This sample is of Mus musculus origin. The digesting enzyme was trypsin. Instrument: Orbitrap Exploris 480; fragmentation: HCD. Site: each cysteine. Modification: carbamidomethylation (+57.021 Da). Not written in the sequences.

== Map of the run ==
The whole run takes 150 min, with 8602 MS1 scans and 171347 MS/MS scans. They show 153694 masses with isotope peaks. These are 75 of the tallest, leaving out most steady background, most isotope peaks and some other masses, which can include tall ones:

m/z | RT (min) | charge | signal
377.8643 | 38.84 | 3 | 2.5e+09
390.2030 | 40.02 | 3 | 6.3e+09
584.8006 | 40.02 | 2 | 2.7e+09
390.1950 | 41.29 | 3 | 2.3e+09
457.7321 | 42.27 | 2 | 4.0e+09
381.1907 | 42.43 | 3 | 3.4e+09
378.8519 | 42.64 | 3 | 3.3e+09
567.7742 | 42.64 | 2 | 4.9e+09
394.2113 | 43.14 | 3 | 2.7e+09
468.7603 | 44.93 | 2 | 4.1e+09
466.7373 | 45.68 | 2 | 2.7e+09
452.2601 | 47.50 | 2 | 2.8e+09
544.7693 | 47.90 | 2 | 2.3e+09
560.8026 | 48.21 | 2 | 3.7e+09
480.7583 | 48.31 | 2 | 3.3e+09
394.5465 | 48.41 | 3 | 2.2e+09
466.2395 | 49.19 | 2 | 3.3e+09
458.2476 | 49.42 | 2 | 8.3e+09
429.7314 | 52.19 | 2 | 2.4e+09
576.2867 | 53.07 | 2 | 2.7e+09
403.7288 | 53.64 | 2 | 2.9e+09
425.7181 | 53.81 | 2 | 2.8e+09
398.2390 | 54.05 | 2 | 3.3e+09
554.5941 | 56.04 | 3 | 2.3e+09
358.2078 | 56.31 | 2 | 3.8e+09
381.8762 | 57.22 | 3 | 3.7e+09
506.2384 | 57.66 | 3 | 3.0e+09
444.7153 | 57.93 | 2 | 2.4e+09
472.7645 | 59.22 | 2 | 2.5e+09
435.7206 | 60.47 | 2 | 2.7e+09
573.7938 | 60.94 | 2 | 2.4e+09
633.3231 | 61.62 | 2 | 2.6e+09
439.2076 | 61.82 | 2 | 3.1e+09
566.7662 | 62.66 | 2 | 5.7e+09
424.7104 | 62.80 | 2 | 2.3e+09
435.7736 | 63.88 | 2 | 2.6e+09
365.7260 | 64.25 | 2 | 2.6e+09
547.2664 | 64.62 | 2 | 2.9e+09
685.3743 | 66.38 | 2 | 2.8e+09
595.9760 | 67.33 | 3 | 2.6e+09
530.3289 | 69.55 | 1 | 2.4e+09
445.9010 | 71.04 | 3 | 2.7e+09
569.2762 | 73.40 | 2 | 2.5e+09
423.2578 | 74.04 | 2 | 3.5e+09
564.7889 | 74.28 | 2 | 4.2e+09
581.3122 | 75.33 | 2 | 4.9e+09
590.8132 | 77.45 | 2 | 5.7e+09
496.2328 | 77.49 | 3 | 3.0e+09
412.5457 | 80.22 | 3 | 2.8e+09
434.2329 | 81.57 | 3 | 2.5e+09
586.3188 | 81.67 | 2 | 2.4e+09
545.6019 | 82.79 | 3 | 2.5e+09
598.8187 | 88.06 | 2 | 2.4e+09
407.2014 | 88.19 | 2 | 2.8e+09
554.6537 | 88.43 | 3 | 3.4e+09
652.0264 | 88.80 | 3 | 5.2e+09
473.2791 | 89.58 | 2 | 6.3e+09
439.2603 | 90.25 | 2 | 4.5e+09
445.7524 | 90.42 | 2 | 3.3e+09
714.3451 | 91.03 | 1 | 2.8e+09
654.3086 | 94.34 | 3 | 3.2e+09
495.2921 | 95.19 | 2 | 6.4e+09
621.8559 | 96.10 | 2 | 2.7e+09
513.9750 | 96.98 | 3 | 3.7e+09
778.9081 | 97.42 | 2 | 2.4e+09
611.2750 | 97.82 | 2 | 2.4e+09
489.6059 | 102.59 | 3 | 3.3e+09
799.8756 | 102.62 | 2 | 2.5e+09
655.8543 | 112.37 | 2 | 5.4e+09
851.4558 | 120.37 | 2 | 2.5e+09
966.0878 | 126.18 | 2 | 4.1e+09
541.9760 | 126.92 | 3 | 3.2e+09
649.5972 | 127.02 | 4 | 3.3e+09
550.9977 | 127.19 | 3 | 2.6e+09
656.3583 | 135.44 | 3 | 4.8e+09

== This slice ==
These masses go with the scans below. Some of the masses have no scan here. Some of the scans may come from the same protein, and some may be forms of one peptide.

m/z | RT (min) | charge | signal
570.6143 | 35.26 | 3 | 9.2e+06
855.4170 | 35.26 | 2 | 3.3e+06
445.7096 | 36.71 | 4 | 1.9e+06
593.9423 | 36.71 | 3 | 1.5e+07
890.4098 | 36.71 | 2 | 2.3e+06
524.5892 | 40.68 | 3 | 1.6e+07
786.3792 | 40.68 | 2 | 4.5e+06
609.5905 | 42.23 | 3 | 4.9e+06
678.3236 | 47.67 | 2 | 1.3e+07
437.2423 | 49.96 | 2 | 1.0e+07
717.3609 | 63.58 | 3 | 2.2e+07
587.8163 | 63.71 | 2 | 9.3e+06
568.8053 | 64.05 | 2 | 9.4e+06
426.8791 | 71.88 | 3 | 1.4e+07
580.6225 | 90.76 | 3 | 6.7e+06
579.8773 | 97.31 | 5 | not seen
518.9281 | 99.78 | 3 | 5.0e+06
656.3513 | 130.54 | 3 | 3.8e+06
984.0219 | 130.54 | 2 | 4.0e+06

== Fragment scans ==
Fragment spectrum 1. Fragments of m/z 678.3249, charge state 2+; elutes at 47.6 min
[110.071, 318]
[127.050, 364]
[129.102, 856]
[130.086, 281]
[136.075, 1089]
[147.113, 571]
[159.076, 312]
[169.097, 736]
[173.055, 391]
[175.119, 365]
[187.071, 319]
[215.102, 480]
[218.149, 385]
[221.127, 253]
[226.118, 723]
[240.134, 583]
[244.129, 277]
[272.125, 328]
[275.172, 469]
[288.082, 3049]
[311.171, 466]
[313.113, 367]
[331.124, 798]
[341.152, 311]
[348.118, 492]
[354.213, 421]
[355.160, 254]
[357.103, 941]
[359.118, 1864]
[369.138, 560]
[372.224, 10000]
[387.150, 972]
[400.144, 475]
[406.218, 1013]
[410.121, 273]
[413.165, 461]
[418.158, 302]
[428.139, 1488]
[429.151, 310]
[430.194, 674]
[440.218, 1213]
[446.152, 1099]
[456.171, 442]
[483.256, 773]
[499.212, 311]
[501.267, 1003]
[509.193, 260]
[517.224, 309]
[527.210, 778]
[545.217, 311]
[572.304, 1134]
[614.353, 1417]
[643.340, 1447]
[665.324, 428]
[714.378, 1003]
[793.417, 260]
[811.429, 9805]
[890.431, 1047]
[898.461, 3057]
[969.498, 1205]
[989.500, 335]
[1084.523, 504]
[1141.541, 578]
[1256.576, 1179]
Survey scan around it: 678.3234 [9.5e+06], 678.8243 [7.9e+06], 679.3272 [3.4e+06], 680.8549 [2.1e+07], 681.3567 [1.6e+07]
Best hit: VN[Deamidated]GDASPAAAEPGAK
Posterior probability: 99%
Source protein: Myristoylated alanine-rich C-kinase substrate (Marcks, P26645)
Identified fragments: y1-H2O = 129.102; y1-NH3 = 130.086; y1 = 147.113; AS internal = 159.076; PA internal = 169.097; N[Deamidated]G internal = 173.055; DA internal = 187.071; b2 = 215.102; y2 = 218.149; PGA internal = 226.118; PAA internal = 240.134; a3 = 244.129; b3 = 272.125; y3 = 275.172; N[Deamidated]GD internal = 288.082; PAAA internal = 311.171; GDAS internal = 331.124; y4-H2O = 354.213; AEPG internal = 355.160; N[Deamidated]GDA internal = 359.118; b4-H2O = 369.138; y4 = 372.224; b4 = 387.150; y9^2+ = 406.218; y5-H2O = 483.256; y5 = 501.267; a6 = 517.224; b6-H2O = 527.210; b6 = 545.217; y6 = 572.304; y7 = 643.340; y8 = 714.378; y9-H2O = 793.417; y9 = 811.429; y10 = 898.461; y11 = 969.498; y12 = 1084.523; y13 = 1141.541; y14 = 1256.576

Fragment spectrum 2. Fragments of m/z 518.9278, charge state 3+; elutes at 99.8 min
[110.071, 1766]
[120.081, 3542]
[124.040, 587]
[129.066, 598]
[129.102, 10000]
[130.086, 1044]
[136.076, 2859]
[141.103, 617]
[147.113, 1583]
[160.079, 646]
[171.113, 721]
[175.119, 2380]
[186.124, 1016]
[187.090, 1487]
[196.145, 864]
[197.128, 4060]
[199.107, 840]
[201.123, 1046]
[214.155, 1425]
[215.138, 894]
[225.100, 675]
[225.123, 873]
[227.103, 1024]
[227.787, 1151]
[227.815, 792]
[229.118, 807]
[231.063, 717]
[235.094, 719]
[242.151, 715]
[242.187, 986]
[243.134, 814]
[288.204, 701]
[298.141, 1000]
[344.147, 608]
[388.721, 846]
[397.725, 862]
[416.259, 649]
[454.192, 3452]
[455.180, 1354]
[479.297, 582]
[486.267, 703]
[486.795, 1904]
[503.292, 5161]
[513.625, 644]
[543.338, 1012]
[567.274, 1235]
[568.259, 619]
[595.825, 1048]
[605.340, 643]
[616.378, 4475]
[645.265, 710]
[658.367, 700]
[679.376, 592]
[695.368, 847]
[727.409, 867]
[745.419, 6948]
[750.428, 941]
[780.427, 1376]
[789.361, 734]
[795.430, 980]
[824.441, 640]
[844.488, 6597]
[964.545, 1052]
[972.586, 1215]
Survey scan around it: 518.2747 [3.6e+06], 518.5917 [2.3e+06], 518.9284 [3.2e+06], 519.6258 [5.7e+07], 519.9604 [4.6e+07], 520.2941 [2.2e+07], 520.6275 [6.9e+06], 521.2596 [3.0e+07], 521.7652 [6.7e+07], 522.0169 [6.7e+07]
Best hit: no peptide assigned
Seems to contain ions of: QLDDLKVELSQLR/3 at m/z 519.62, with y1 = 175.119; b2 = 242.151; y2 = 288.204; y3 = 416.259; y4 = 503.292; y5 = 616.378; y6 = 745.419; y7 = 844.488; y8 = 972.586

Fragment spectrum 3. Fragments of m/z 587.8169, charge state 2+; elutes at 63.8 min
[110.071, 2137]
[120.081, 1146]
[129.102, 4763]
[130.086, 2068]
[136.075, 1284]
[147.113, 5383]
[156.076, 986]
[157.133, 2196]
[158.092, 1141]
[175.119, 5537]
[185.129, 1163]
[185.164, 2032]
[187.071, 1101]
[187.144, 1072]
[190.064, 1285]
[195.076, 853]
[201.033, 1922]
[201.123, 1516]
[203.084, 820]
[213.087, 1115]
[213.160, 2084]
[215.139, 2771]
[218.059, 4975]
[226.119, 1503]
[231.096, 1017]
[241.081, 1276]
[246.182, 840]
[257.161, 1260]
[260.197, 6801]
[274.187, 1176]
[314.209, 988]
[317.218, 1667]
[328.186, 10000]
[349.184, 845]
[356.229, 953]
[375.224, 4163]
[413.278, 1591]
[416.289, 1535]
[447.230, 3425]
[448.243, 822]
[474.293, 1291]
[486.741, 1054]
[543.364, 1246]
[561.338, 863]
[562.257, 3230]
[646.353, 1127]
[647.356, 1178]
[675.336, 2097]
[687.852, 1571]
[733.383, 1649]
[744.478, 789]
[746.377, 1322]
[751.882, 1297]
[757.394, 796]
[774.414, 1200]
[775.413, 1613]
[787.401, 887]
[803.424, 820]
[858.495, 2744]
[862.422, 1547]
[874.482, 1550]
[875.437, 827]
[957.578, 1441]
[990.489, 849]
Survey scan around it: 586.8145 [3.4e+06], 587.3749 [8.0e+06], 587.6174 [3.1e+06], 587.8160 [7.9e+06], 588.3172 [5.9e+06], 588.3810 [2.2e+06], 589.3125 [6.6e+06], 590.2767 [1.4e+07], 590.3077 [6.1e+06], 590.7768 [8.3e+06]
Best hit: GCVNNTIVAVK
Posterior probability: 99%
Source protein: Interleukin-1 receptor-associated kinase 4 (Irak4, Q8R4K2)
Identified fragments: y1-H2O = 129.102; y1-NH3 = 130.086; y1 = 147.113; a2 = 190.064; b2 = 218.059; y2 = 246.182; y3 = 317.218; y4 = 416.289; y8 = 858.495; y9 = 957.578
Probable second peptide in the scan: ALQEGDLVSSR/2 at m/z 587.81, with y1 = 175.119; b2 = 185.129; y3 = 349.184; y5 = 561.338; y7 = 733.383; y8 = 862.422; y9 = 990.489

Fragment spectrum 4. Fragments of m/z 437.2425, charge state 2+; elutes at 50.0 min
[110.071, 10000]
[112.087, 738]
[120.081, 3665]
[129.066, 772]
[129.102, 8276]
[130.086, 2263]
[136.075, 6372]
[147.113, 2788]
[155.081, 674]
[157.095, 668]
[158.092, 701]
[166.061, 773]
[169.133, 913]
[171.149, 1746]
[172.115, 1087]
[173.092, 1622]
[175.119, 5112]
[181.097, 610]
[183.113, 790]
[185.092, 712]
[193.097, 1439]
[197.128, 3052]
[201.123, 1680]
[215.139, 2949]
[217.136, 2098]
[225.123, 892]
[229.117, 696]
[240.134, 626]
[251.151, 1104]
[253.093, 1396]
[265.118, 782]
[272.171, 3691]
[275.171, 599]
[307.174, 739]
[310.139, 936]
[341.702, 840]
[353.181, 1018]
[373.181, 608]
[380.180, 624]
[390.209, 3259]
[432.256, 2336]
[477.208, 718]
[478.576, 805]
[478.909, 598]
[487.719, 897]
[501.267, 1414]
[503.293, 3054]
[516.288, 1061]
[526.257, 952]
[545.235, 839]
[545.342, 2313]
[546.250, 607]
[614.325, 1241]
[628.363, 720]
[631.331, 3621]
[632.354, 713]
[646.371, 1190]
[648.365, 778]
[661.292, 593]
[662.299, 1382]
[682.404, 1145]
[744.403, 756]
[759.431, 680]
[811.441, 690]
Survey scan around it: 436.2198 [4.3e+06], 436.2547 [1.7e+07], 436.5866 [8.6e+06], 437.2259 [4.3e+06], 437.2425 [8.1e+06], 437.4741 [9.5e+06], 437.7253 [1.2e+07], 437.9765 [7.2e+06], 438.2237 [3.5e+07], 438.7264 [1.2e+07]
Best hit: none found

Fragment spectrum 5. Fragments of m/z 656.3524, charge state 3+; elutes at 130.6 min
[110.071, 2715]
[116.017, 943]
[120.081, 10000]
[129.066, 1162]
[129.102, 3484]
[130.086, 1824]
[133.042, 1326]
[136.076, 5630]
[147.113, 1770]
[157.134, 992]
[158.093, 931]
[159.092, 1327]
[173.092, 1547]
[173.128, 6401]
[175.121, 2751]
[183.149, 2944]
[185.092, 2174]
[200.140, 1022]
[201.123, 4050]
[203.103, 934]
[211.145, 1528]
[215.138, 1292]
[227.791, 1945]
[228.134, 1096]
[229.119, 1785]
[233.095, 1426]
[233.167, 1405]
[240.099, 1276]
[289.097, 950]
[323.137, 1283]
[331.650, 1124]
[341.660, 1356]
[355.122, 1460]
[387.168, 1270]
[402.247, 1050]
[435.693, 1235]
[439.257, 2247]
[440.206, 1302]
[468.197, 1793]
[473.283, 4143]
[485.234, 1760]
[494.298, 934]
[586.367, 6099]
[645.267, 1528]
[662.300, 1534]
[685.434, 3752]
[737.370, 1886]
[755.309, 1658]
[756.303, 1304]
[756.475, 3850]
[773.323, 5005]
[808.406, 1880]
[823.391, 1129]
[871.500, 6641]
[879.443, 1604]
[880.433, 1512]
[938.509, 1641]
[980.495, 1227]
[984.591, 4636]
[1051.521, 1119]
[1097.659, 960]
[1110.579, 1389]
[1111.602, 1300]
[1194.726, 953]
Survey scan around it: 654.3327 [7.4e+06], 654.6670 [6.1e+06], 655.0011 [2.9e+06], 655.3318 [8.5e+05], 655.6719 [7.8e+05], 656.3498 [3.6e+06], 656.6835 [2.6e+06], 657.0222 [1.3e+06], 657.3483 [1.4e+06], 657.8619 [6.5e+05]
Best hit: QQDLCQPLLDAVLANIR
Posterior probability: 99%
Source protein: Mediator of RNA polymerase II transcription subunit 15 (Med15, Q924H2)
Identified fragments: Imm-C(cam) = 133.042; y1-NH3 = 158.093; y1 = 175.121; b2-NH3 = 240.099; b3-NH3 = 355.122; y3 = 402.247; PLLD internal = 439.257; y4 = 473.283; b4 = 485.234; y5 = 586.367; b5 = 645.267; y6 = 685.434; b6-H2O = 755.309; b6-NH3 = 756.303; y7 = 756.475; b6 = 773.323; y8 = 871.500; y9 = 984.591; y10 = 1097.659; y11 = 1194.726

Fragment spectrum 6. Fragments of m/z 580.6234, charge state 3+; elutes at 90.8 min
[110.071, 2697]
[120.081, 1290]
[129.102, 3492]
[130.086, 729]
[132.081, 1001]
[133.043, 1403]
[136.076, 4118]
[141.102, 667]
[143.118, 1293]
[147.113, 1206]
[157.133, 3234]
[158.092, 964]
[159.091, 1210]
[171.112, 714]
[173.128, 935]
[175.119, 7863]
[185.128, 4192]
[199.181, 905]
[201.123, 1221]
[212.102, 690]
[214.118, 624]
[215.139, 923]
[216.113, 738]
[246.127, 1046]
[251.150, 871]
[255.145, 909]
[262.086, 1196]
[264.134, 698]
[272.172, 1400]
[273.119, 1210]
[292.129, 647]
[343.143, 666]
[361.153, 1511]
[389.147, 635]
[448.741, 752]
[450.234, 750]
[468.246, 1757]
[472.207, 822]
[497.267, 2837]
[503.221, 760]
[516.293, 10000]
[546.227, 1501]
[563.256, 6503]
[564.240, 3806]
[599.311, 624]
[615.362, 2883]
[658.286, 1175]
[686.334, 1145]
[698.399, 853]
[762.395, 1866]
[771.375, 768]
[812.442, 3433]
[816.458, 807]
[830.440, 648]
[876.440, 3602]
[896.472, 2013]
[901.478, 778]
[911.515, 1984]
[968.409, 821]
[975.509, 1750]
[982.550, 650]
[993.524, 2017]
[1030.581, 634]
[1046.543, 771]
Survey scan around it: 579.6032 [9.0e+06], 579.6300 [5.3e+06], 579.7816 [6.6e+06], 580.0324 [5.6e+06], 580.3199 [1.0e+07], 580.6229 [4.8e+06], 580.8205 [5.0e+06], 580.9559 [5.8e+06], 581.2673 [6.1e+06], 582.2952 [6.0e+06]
Best hit: LSCLDGTPPLSWHTR
Posterior probability: 99%
Source protein: Interleukin-1 receptor-associated kinase 4 (Irak4, Q8R4K2)
Identified fragments: Imm-H = 110.071; Imm-C(cam) = 133.043; y1-NH3 = 158.092; Imm-W = 159.091; a2 = 173.128; y1 = 175.119; b2 = 201.123; b3-H2O = 343.143; b3 = 361.153; CLD internal = 389.147; y7^2+ = 448.741; y8^2+ = 497.267; y5 = 686.334; y7 = 896.472; y8-H2O = 975.509; y8 = 993.524

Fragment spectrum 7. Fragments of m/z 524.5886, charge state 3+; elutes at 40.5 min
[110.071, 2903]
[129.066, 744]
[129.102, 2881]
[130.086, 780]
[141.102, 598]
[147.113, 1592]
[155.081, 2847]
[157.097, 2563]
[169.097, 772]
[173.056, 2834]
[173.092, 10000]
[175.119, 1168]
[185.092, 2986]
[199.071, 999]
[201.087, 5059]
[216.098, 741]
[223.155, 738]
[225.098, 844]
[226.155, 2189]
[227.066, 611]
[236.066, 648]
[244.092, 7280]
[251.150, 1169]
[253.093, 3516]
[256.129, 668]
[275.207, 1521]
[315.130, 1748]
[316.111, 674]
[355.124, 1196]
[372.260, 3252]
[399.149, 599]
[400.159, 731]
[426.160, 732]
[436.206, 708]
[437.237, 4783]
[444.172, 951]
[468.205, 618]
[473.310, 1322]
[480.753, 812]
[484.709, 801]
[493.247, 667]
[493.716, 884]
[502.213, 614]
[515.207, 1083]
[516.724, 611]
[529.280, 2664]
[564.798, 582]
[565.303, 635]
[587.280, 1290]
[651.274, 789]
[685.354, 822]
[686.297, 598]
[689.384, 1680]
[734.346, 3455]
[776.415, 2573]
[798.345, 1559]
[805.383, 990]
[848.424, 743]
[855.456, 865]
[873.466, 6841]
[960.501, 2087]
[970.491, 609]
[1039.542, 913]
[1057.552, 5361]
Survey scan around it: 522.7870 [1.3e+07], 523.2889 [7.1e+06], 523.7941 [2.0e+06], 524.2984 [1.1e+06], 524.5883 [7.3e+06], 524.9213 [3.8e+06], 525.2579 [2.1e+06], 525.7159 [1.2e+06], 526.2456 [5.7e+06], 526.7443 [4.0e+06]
Best hit: AEDGAAPSPSSETPKK
Posterior probability: 99%
Source protein: Myristoylated alanine-rich C-kinase substrate (Marcks, P26645)
Identified fragments: GA internal = 129.066; y1-H2O = 129.102; y1-NH3 = 130.086; AP-CO internal = 141.102; y1 = 147.113; PS-CO internal = 157.097; AP internal = 169.097; DG internal = 173.056; a2 = 173.092; PS internal = 185.092; b2 = 201.087; PK internal = 226.155; DGA internal = 244.092; APS internal = 256.129; y2 = 275.207; DGAA internal = 315.130; b3 = 316.111; b4-H2O = 355.124; y3 = 372.260; b5-H2O = 426.160; y8^2+ = 437.237; b5 = 444.172; y4 = 473.310; y9^2+ = 480.753; PSSET internal = 502.213; b6 = 515.207; y10^2+ = 529.280; y11^2+ = 564.798; y11^2+ M+1 = 565.303; y6 = 689.384; y7 = 776.415; y8-H2O = 855.456; y8 = 873.466; y9 = 960.501; y10-H2O = 1039.542; y10 = 1057.552

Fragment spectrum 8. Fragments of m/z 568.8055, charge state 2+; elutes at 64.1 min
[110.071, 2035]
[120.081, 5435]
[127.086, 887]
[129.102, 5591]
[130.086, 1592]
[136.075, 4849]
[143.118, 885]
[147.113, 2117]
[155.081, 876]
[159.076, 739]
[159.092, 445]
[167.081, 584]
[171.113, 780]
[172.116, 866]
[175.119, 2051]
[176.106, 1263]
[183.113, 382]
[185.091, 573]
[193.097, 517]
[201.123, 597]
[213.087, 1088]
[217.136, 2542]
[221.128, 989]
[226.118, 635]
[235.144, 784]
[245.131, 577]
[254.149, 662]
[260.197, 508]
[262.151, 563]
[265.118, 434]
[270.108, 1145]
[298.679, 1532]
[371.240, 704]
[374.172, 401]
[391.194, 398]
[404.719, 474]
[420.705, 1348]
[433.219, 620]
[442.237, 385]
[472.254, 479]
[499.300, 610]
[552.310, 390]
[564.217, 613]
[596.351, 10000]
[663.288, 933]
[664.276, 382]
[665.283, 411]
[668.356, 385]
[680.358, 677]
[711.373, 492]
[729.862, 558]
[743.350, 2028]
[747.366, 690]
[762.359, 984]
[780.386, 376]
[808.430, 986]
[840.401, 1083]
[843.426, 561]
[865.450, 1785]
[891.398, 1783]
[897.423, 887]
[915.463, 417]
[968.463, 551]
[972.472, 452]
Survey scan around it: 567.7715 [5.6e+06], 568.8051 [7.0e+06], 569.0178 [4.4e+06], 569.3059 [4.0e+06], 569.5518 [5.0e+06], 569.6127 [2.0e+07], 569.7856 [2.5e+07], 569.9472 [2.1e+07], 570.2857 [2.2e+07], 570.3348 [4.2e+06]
Best hit: ASLGPDPGAPVR
Posterior probability: 99%
Source protein: Nondiscriminating glutamyl-tRNA synthetase EARS2, mitochondrial (Ears2, Q9CXJ1)
Identified fragments: b2 = 159.076; y1 = 175.119; PGA internal = 226.118; b3-H2O = 254.149; GPD internal = 270.108; y6^2+ = 298.679; y3 = 371.240; y8^2+ = 404.719; y5 = 499.300; y6 = 596.351; y7 = 711.373; y8 = 808.430; y9 = 865.450

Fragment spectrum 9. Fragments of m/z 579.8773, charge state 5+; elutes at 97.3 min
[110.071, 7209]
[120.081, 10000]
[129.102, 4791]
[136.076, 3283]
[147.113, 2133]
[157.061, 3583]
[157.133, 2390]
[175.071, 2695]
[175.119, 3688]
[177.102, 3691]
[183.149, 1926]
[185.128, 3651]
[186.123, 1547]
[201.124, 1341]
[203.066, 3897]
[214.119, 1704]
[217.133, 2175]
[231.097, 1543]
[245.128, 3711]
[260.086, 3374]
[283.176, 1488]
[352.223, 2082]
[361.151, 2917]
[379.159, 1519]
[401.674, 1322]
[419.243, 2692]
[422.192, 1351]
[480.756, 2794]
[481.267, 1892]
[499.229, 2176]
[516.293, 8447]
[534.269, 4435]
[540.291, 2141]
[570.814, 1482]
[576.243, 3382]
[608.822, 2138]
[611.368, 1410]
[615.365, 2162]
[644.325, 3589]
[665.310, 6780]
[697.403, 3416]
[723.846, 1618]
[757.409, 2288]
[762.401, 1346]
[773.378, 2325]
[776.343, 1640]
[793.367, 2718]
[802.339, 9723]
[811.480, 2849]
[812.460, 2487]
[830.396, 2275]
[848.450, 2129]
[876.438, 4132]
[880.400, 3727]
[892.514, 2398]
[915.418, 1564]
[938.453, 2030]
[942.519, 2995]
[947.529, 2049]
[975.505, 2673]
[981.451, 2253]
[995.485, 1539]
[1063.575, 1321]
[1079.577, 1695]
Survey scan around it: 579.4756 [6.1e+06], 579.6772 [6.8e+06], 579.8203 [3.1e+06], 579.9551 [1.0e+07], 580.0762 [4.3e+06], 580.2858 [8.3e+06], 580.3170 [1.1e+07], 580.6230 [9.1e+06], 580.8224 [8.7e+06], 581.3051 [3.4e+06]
Best hit: SDGFPTYHLACVVDDHHMSISHVLR with an M+2 precursor
Posterior probability: 90%
Source protein: Nondiscriminating glutamyl-tRNA synthetase EARS2, mitochondrial (Ears2, Q9CXJ1)
Identified fragments: Imm-H = 110.071; Imm-F = 120.081; Imm-Y = 136.076; a2 = 175.071; y1 = 175.119; b2 = 203.066; b3 = 260.086; PTYH internal = 499.229; y9^2+ = 540.291; y10^2+ = 608.822; y5 = 611.368; y12^2+ = 723.846; y13^2+ = 773.378; y7 = 811.480; y16^2+ = 938.453; y8 = 942.519; y9 = 1079.577

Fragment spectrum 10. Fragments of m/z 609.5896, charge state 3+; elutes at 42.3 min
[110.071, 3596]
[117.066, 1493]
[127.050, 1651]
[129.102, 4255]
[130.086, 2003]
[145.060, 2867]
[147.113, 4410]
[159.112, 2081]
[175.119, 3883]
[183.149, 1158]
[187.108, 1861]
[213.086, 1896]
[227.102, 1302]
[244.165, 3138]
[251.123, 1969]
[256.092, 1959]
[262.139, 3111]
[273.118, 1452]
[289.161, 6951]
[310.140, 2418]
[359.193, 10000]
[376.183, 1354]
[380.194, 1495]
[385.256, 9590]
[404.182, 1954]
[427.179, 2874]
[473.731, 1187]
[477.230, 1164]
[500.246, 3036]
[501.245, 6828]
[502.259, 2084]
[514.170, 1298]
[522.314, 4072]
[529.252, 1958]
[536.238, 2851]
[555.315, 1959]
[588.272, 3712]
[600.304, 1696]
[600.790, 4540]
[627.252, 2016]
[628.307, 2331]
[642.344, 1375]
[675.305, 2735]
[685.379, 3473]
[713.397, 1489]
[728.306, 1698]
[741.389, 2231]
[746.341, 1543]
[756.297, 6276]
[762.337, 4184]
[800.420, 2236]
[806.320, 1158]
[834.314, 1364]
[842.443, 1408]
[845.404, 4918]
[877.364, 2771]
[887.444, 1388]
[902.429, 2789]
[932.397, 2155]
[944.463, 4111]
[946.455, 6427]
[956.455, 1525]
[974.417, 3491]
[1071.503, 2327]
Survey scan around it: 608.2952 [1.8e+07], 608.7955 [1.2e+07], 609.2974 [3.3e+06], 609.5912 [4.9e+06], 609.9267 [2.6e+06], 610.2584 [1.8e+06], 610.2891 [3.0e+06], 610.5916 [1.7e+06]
Best hit: LEHSCEPPDSSSPDNR
Posterior probability: 99%
Source protein: Interleukin-1 receptor-associated kinase 4 (Irak4, Q8R4K2)
Identified fragments: Imm-H = 110.071; y1 = 175.119; y4^2+ = 251.123; y2 = 289.161; PPD internal = 310.140; b3 = 380.194; b7^2+ = 427.179; y4 = 501.245; EHSC internal = 514.170; y10^2+ = 536.238; y5 = 588.272; b5 = 627.252; y6 = 675.305; a6 = 728.306; b6 = 756.297; y7 = 762.337; y8 = 877.364; b8-H2O = 932.397; y9 = 974.417
Probable second peptide in the scan: SGQTCYHPIR/2 at m/z 609.79, with b2 = 145.060; b3 = 273.118; y3 = 385.256; y4 = 522.314; y5 = 685.379; b7 = 834.314; y6 = 845.404; y7 = 946.455

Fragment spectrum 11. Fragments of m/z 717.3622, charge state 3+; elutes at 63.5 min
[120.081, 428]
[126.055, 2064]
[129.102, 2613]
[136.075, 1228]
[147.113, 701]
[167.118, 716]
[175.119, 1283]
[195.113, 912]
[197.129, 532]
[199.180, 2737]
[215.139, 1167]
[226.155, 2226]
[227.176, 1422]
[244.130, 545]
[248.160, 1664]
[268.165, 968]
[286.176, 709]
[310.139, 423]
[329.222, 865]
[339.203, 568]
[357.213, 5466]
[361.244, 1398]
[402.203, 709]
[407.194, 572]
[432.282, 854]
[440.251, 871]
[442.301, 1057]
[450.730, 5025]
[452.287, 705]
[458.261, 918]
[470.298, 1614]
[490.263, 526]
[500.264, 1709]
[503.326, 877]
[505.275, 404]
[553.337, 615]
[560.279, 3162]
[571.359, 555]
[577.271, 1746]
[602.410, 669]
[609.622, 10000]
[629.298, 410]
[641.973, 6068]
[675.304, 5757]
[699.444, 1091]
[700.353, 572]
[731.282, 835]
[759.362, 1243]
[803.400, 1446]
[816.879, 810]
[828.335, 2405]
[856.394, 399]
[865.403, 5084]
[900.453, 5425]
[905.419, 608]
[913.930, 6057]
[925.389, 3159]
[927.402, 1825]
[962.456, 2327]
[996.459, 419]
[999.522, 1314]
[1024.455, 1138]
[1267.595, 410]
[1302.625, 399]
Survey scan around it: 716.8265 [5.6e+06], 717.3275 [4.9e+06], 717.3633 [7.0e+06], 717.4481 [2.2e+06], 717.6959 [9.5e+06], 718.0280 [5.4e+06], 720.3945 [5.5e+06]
Best hit: none found

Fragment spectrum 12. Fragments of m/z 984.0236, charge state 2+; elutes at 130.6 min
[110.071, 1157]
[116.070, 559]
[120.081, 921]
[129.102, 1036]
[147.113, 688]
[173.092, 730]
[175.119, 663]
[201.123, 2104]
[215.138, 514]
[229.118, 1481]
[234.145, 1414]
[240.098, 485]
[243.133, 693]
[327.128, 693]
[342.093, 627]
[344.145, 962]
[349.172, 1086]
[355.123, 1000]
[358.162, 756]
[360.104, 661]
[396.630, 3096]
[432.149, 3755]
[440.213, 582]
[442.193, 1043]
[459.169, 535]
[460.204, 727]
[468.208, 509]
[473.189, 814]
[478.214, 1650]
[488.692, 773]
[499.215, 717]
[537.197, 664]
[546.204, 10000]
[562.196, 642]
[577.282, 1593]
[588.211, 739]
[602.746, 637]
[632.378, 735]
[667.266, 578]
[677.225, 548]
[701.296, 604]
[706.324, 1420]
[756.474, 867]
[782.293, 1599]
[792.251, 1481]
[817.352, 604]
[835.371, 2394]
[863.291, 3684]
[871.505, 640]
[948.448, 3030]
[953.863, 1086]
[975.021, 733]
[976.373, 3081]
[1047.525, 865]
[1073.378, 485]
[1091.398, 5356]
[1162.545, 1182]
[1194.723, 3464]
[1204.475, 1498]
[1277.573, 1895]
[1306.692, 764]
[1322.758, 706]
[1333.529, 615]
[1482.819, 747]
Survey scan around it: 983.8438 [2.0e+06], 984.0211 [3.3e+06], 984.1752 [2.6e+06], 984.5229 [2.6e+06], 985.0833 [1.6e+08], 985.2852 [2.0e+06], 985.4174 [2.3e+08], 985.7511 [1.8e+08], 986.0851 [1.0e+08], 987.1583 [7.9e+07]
The same neutral mass as scan 5, at another charge and at about the same time. The peaks in common include that scan's y1, y7, y8 and y11.
Best hit: QQDLCQPLLDAVLANIR
Posterior probability: 90%
Source protein: Mediator of RNA polymerase II transcription subunit 15 (Med15, Q924H2)
Identified fragments: y1 = 175.119; b2-NH3 = 240.098; b3-NH3 = 355.123; b4-NH3 = 468.208; y7 = 756.474; y8 = 871.505; precursor-H2O^2+ = 975.021; y11 = 1194.723; y12 = 1322.758; y13 = 1482.819

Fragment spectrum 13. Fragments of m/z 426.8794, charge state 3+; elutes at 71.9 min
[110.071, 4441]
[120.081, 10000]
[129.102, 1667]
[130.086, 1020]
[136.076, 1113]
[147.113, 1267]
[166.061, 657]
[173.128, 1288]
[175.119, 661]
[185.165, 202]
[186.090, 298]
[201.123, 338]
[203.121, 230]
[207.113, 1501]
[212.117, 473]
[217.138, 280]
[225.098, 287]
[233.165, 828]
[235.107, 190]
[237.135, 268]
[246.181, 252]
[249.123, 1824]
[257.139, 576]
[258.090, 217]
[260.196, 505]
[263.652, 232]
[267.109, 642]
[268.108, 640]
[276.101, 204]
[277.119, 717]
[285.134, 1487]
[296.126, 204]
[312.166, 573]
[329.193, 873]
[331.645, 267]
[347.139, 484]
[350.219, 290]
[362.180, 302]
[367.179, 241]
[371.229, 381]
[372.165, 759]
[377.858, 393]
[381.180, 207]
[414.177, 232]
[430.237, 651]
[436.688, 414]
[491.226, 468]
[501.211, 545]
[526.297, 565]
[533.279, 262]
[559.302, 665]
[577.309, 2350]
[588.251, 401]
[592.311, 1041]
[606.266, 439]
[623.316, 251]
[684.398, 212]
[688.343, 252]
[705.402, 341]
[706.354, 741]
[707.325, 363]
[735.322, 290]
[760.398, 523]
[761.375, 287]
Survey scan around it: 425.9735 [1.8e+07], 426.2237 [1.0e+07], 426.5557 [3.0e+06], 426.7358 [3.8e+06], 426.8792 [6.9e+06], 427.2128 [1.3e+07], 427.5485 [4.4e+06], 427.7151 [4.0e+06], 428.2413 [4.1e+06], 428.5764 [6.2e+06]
Best hit: FHSFSFHELK
Posterior probability: 99%
Source protein: Interleukin-1 receptor-associated kinase 4 (Irak4, Q8R4K2)
Identified fragments: Imm-H = 110.071; Imm-F = 120.081; y1-H2O = 129.102; y1-NH3 = 130.086; y1 = 147.113; SF-CO internal = 207.113; HS internal = 225.098; SF internal = 235.107; a2 = 257.139; y2 = 260.196; y4^2+ = 263.652; HE internal = 267.109; b2 = 285.134; y3-H2O = 371.229; b3 = 372.165; y9^3+ = 377.858; FHE internal = 414.177; b8-H2O^2+ = 501.211; y4 = 526.297; b5-H2O = 588.251; b5 = 606.266; b6-H2O = 735.322; y6 = 760.398

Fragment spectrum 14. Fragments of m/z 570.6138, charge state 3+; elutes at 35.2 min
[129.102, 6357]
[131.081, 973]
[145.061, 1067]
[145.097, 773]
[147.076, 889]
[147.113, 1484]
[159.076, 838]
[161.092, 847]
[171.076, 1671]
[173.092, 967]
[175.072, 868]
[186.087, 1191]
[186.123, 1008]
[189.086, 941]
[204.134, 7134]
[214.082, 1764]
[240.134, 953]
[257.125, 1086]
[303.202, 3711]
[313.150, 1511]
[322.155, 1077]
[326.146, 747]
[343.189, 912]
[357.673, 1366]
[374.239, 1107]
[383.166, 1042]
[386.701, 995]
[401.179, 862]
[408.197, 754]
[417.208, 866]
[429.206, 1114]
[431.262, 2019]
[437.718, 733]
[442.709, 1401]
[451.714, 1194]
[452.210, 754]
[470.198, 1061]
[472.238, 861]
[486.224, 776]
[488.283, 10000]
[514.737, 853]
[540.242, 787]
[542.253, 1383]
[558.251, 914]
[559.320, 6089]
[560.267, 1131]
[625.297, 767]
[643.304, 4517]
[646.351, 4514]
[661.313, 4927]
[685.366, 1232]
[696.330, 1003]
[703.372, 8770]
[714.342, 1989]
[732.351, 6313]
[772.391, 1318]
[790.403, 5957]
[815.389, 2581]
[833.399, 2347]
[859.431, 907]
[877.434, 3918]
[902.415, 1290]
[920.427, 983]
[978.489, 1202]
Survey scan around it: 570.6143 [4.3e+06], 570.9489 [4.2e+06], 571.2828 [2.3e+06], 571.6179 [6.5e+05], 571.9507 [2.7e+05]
Best hit: KEGTGSTATSSGSAGGAVGK
Posterior probability: 99%
Source protein: Eukaryotic translation initiation factor 3 subunit H (Eif3h, Q91WK2)
Identified fragments: y1-H2O = 129.102; GT-CO internal = 131.081; GS internal = 145.061; TA-CO internal = 145.097; SS-CO internal = 147.076; y1 = 147.113; GT internal = 159.076; ST-CO internal = 161.092; ST-H2O internal = 171.076; TA internal = 173.092; SS internal = 175.072; AGG internal = 186.087; y2-H2O = 186.123; ST internal = 189.086; y2 = 204.134; b2-H2O = 240.134; AGGA internal = 257.125; y3 = 303.202; b7-H2O^2+ = 322.155; y9-H2O^2+ = 343.189; b8-H2O^2+ = 357.673; y4 = 374.239; y10-H2O^2+ = 386.701; b9-H2O^2+ = 408.197; y5 = 431.262; b10-H2O^2+ = 451.714; b10-NH3^2+ = 452.210; y6 = 488.283; b6-H2O = 542.253; y7 = 559.320; b6 = 560.267; b7-H2O = 643.304; y8 = 646.351; b7 = 661.313; y9-H2O = 685.366; y9 = 703.372; b8-H2O = 714.342; b8 = 732.351; y10-H2O = 772.391; y10 = 790.403; b9-H2O = 815.389; b9 = 833.399; y11-H2O = 859.431; y11 = 877.434; b10-H2O = 902.415; b10 = 920.427; y12 = 978.489

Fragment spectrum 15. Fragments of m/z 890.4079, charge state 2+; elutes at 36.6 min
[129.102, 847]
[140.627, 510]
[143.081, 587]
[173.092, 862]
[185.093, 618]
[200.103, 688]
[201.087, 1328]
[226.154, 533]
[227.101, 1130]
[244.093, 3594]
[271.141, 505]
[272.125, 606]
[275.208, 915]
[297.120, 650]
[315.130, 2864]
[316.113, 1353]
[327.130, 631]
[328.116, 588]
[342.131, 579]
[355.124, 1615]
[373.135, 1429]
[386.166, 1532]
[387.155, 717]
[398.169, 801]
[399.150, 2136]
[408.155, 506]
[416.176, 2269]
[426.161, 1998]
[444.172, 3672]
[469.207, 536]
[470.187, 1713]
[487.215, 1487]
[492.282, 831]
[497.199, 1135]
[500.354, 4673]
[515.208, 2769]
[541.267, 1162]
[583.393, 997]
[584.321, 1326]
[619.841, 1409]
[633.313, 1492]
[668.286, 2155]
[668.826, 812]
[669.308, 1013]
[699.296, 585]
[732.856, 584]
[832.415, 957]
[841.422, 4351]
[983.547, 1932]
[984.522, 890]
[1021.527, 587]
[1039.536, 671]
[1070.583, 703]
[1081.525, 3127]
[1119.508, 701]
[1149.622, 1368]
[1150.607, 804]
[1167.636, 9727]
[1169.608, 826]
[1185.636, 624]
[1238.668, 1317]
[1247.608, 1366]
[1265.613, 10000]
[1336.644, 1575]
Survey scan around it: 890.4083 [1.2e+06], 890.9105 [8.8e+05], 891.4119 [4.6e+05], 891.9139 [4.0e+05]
Relative to scan 7, this peptide measures about 208.06 Da heavier. Recurring here: that scan's b2, b3, b5, b6 and y2. Shifted by that mass, divided by the ion's charge: scan 7's y8 to 1081.525 (y9 here), y8^2+ to 541.267 (y9^2+ here), y10 to 1265.613 (y11 here), y10^2+ to 633.313 (y11^2+ here), y11^2+ to 668.826 (y12^2+ here).
Best hit: AEDGAAPSPSSET[Phospho]PKKK
Posterior probability: 85%
Runners-up: AEDGAAPSPSS[Phospho]ETPKKK 5%; AEDGAAPSPS[Phospho]SETPKKK 5%
The site of the modification is ambiguous.
Source protein: Myristoylated alanine-rich C-kinase substrate (Marcks, P26645)
Identified fragments under the best match: y1-H2O = 129.102; AA internal = 143.081; a2 = 173.092; PS internal = 185.093; GAA internal = 200.103; b2 = 201.087; PK internal = 226.154; DGA internal = 244.093; SPS internal = 272.125; y2 = 275.208; DGAA internal = 315.130; b3 = 316.113; b4-H2O = 355.124; b4 = 373.135; a5 = 416.176; b5-H2O = 426.161; b5 = 444.172; a6 = 487.215; y9-H3PO4^2+ = 492.282; b6-H2O = 497.199; y4 = 500.354; b6 = 515.208; y9^2+ = 541.267; y5-H3PO4 = 583.393; y11-H3PO4^2+ = 584.321; y12-H3PO4^2+ = 619.841; y11^2+ = 633.313; y12^2+ = 668.826; b8 = 699.296; y14^2+ = 732.856; precursor-H3PO4^2+ = 841.422; y9-H3PO4 = 983.547; y10-H3PO4 = 1070.583; y9 = 1081.525; y11-H3PO4 = 1167.636; y12-H3PO4 = 1238.668; y11-H2O = 1247.608; y11 = 1265.613; y12 = 1336.644

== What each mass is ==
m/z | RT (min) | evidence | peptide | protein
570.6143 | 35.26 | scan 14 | KEGTGSTATSSGSAGGAVGK | Eif3h
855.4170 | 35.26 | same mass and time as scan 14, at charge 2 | KEGTGSTATSSGSAGGAVGK | Eif3h
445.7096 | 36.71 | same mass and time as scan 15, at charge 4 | AEDGAAPSPSSET[Phospho]PKKK (site uncertain) | Marcks
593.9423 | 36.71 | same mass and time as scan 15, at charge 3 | AEDGAAPSPSSET[Phospho]PKKK (site uncertain) | Marcks
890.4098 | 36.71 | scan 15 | AEDGAAPSPSSET[Phospho]PKKK (site uncertain) | Marcks
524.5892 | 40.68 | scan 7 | AEDGAAPSPSSETPKK | Marcks
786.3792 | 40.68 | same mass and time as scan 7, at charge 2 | AEDGAAPSPSSETPKK | Marcks
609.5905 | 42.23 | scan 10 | LEHSCEPPDSSSPDNR | Irak4
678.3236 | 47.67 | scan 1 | VN[Deamidated]GDASPAAAEPGAK | Marcks
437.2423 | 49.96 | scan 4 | unknown | -
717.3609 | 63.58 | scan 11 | unknown | -
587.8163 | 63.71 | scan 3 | GCVNNTIVAVK | Irak4
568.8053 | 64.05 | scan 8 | ASLGPDPGAPVR | Ears2
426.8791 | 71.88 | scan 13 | FHSFSFHELK | Irak4
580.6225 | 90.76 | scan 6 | LSCLDGTPPLSWHTR | Irak4
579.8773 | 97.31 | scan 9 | SDGFPTYHLACVVDDHHMSISHVLR with an M+2 precursor | Ears2
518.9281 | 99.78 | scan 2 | unknown | -
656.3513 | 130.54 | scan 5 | QQDLCQPLLDAVLANIR | Med15
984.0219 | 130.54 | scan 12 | QQDLCQPLLDAVLANIR | Med15

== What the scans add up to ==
- Scans 1, 7 and 15: 3 peptides of Myristoylated alanine-rich C-kinase substrate (Marcks, P26645). These scans cover residues 41-55 and 131-147 of its 309 residues.
- Scans 3, 6, 10 and 13: 4 peptides of Interleukin-1 receptor-associated kinase 4 (Irak4, Q8R4K2). These scans cover residues 141-156, 165-174, 203-213 and 274-288 of its 459 residues.
- Scans 8 and 9: 2 peptides of Nondiscriminating glutamyl-tRNA synthetase EARS2, mitochondrial (Ears2, Q9CXJ1). These scans cover residues 27-38 and 222-246 of its 523 residues.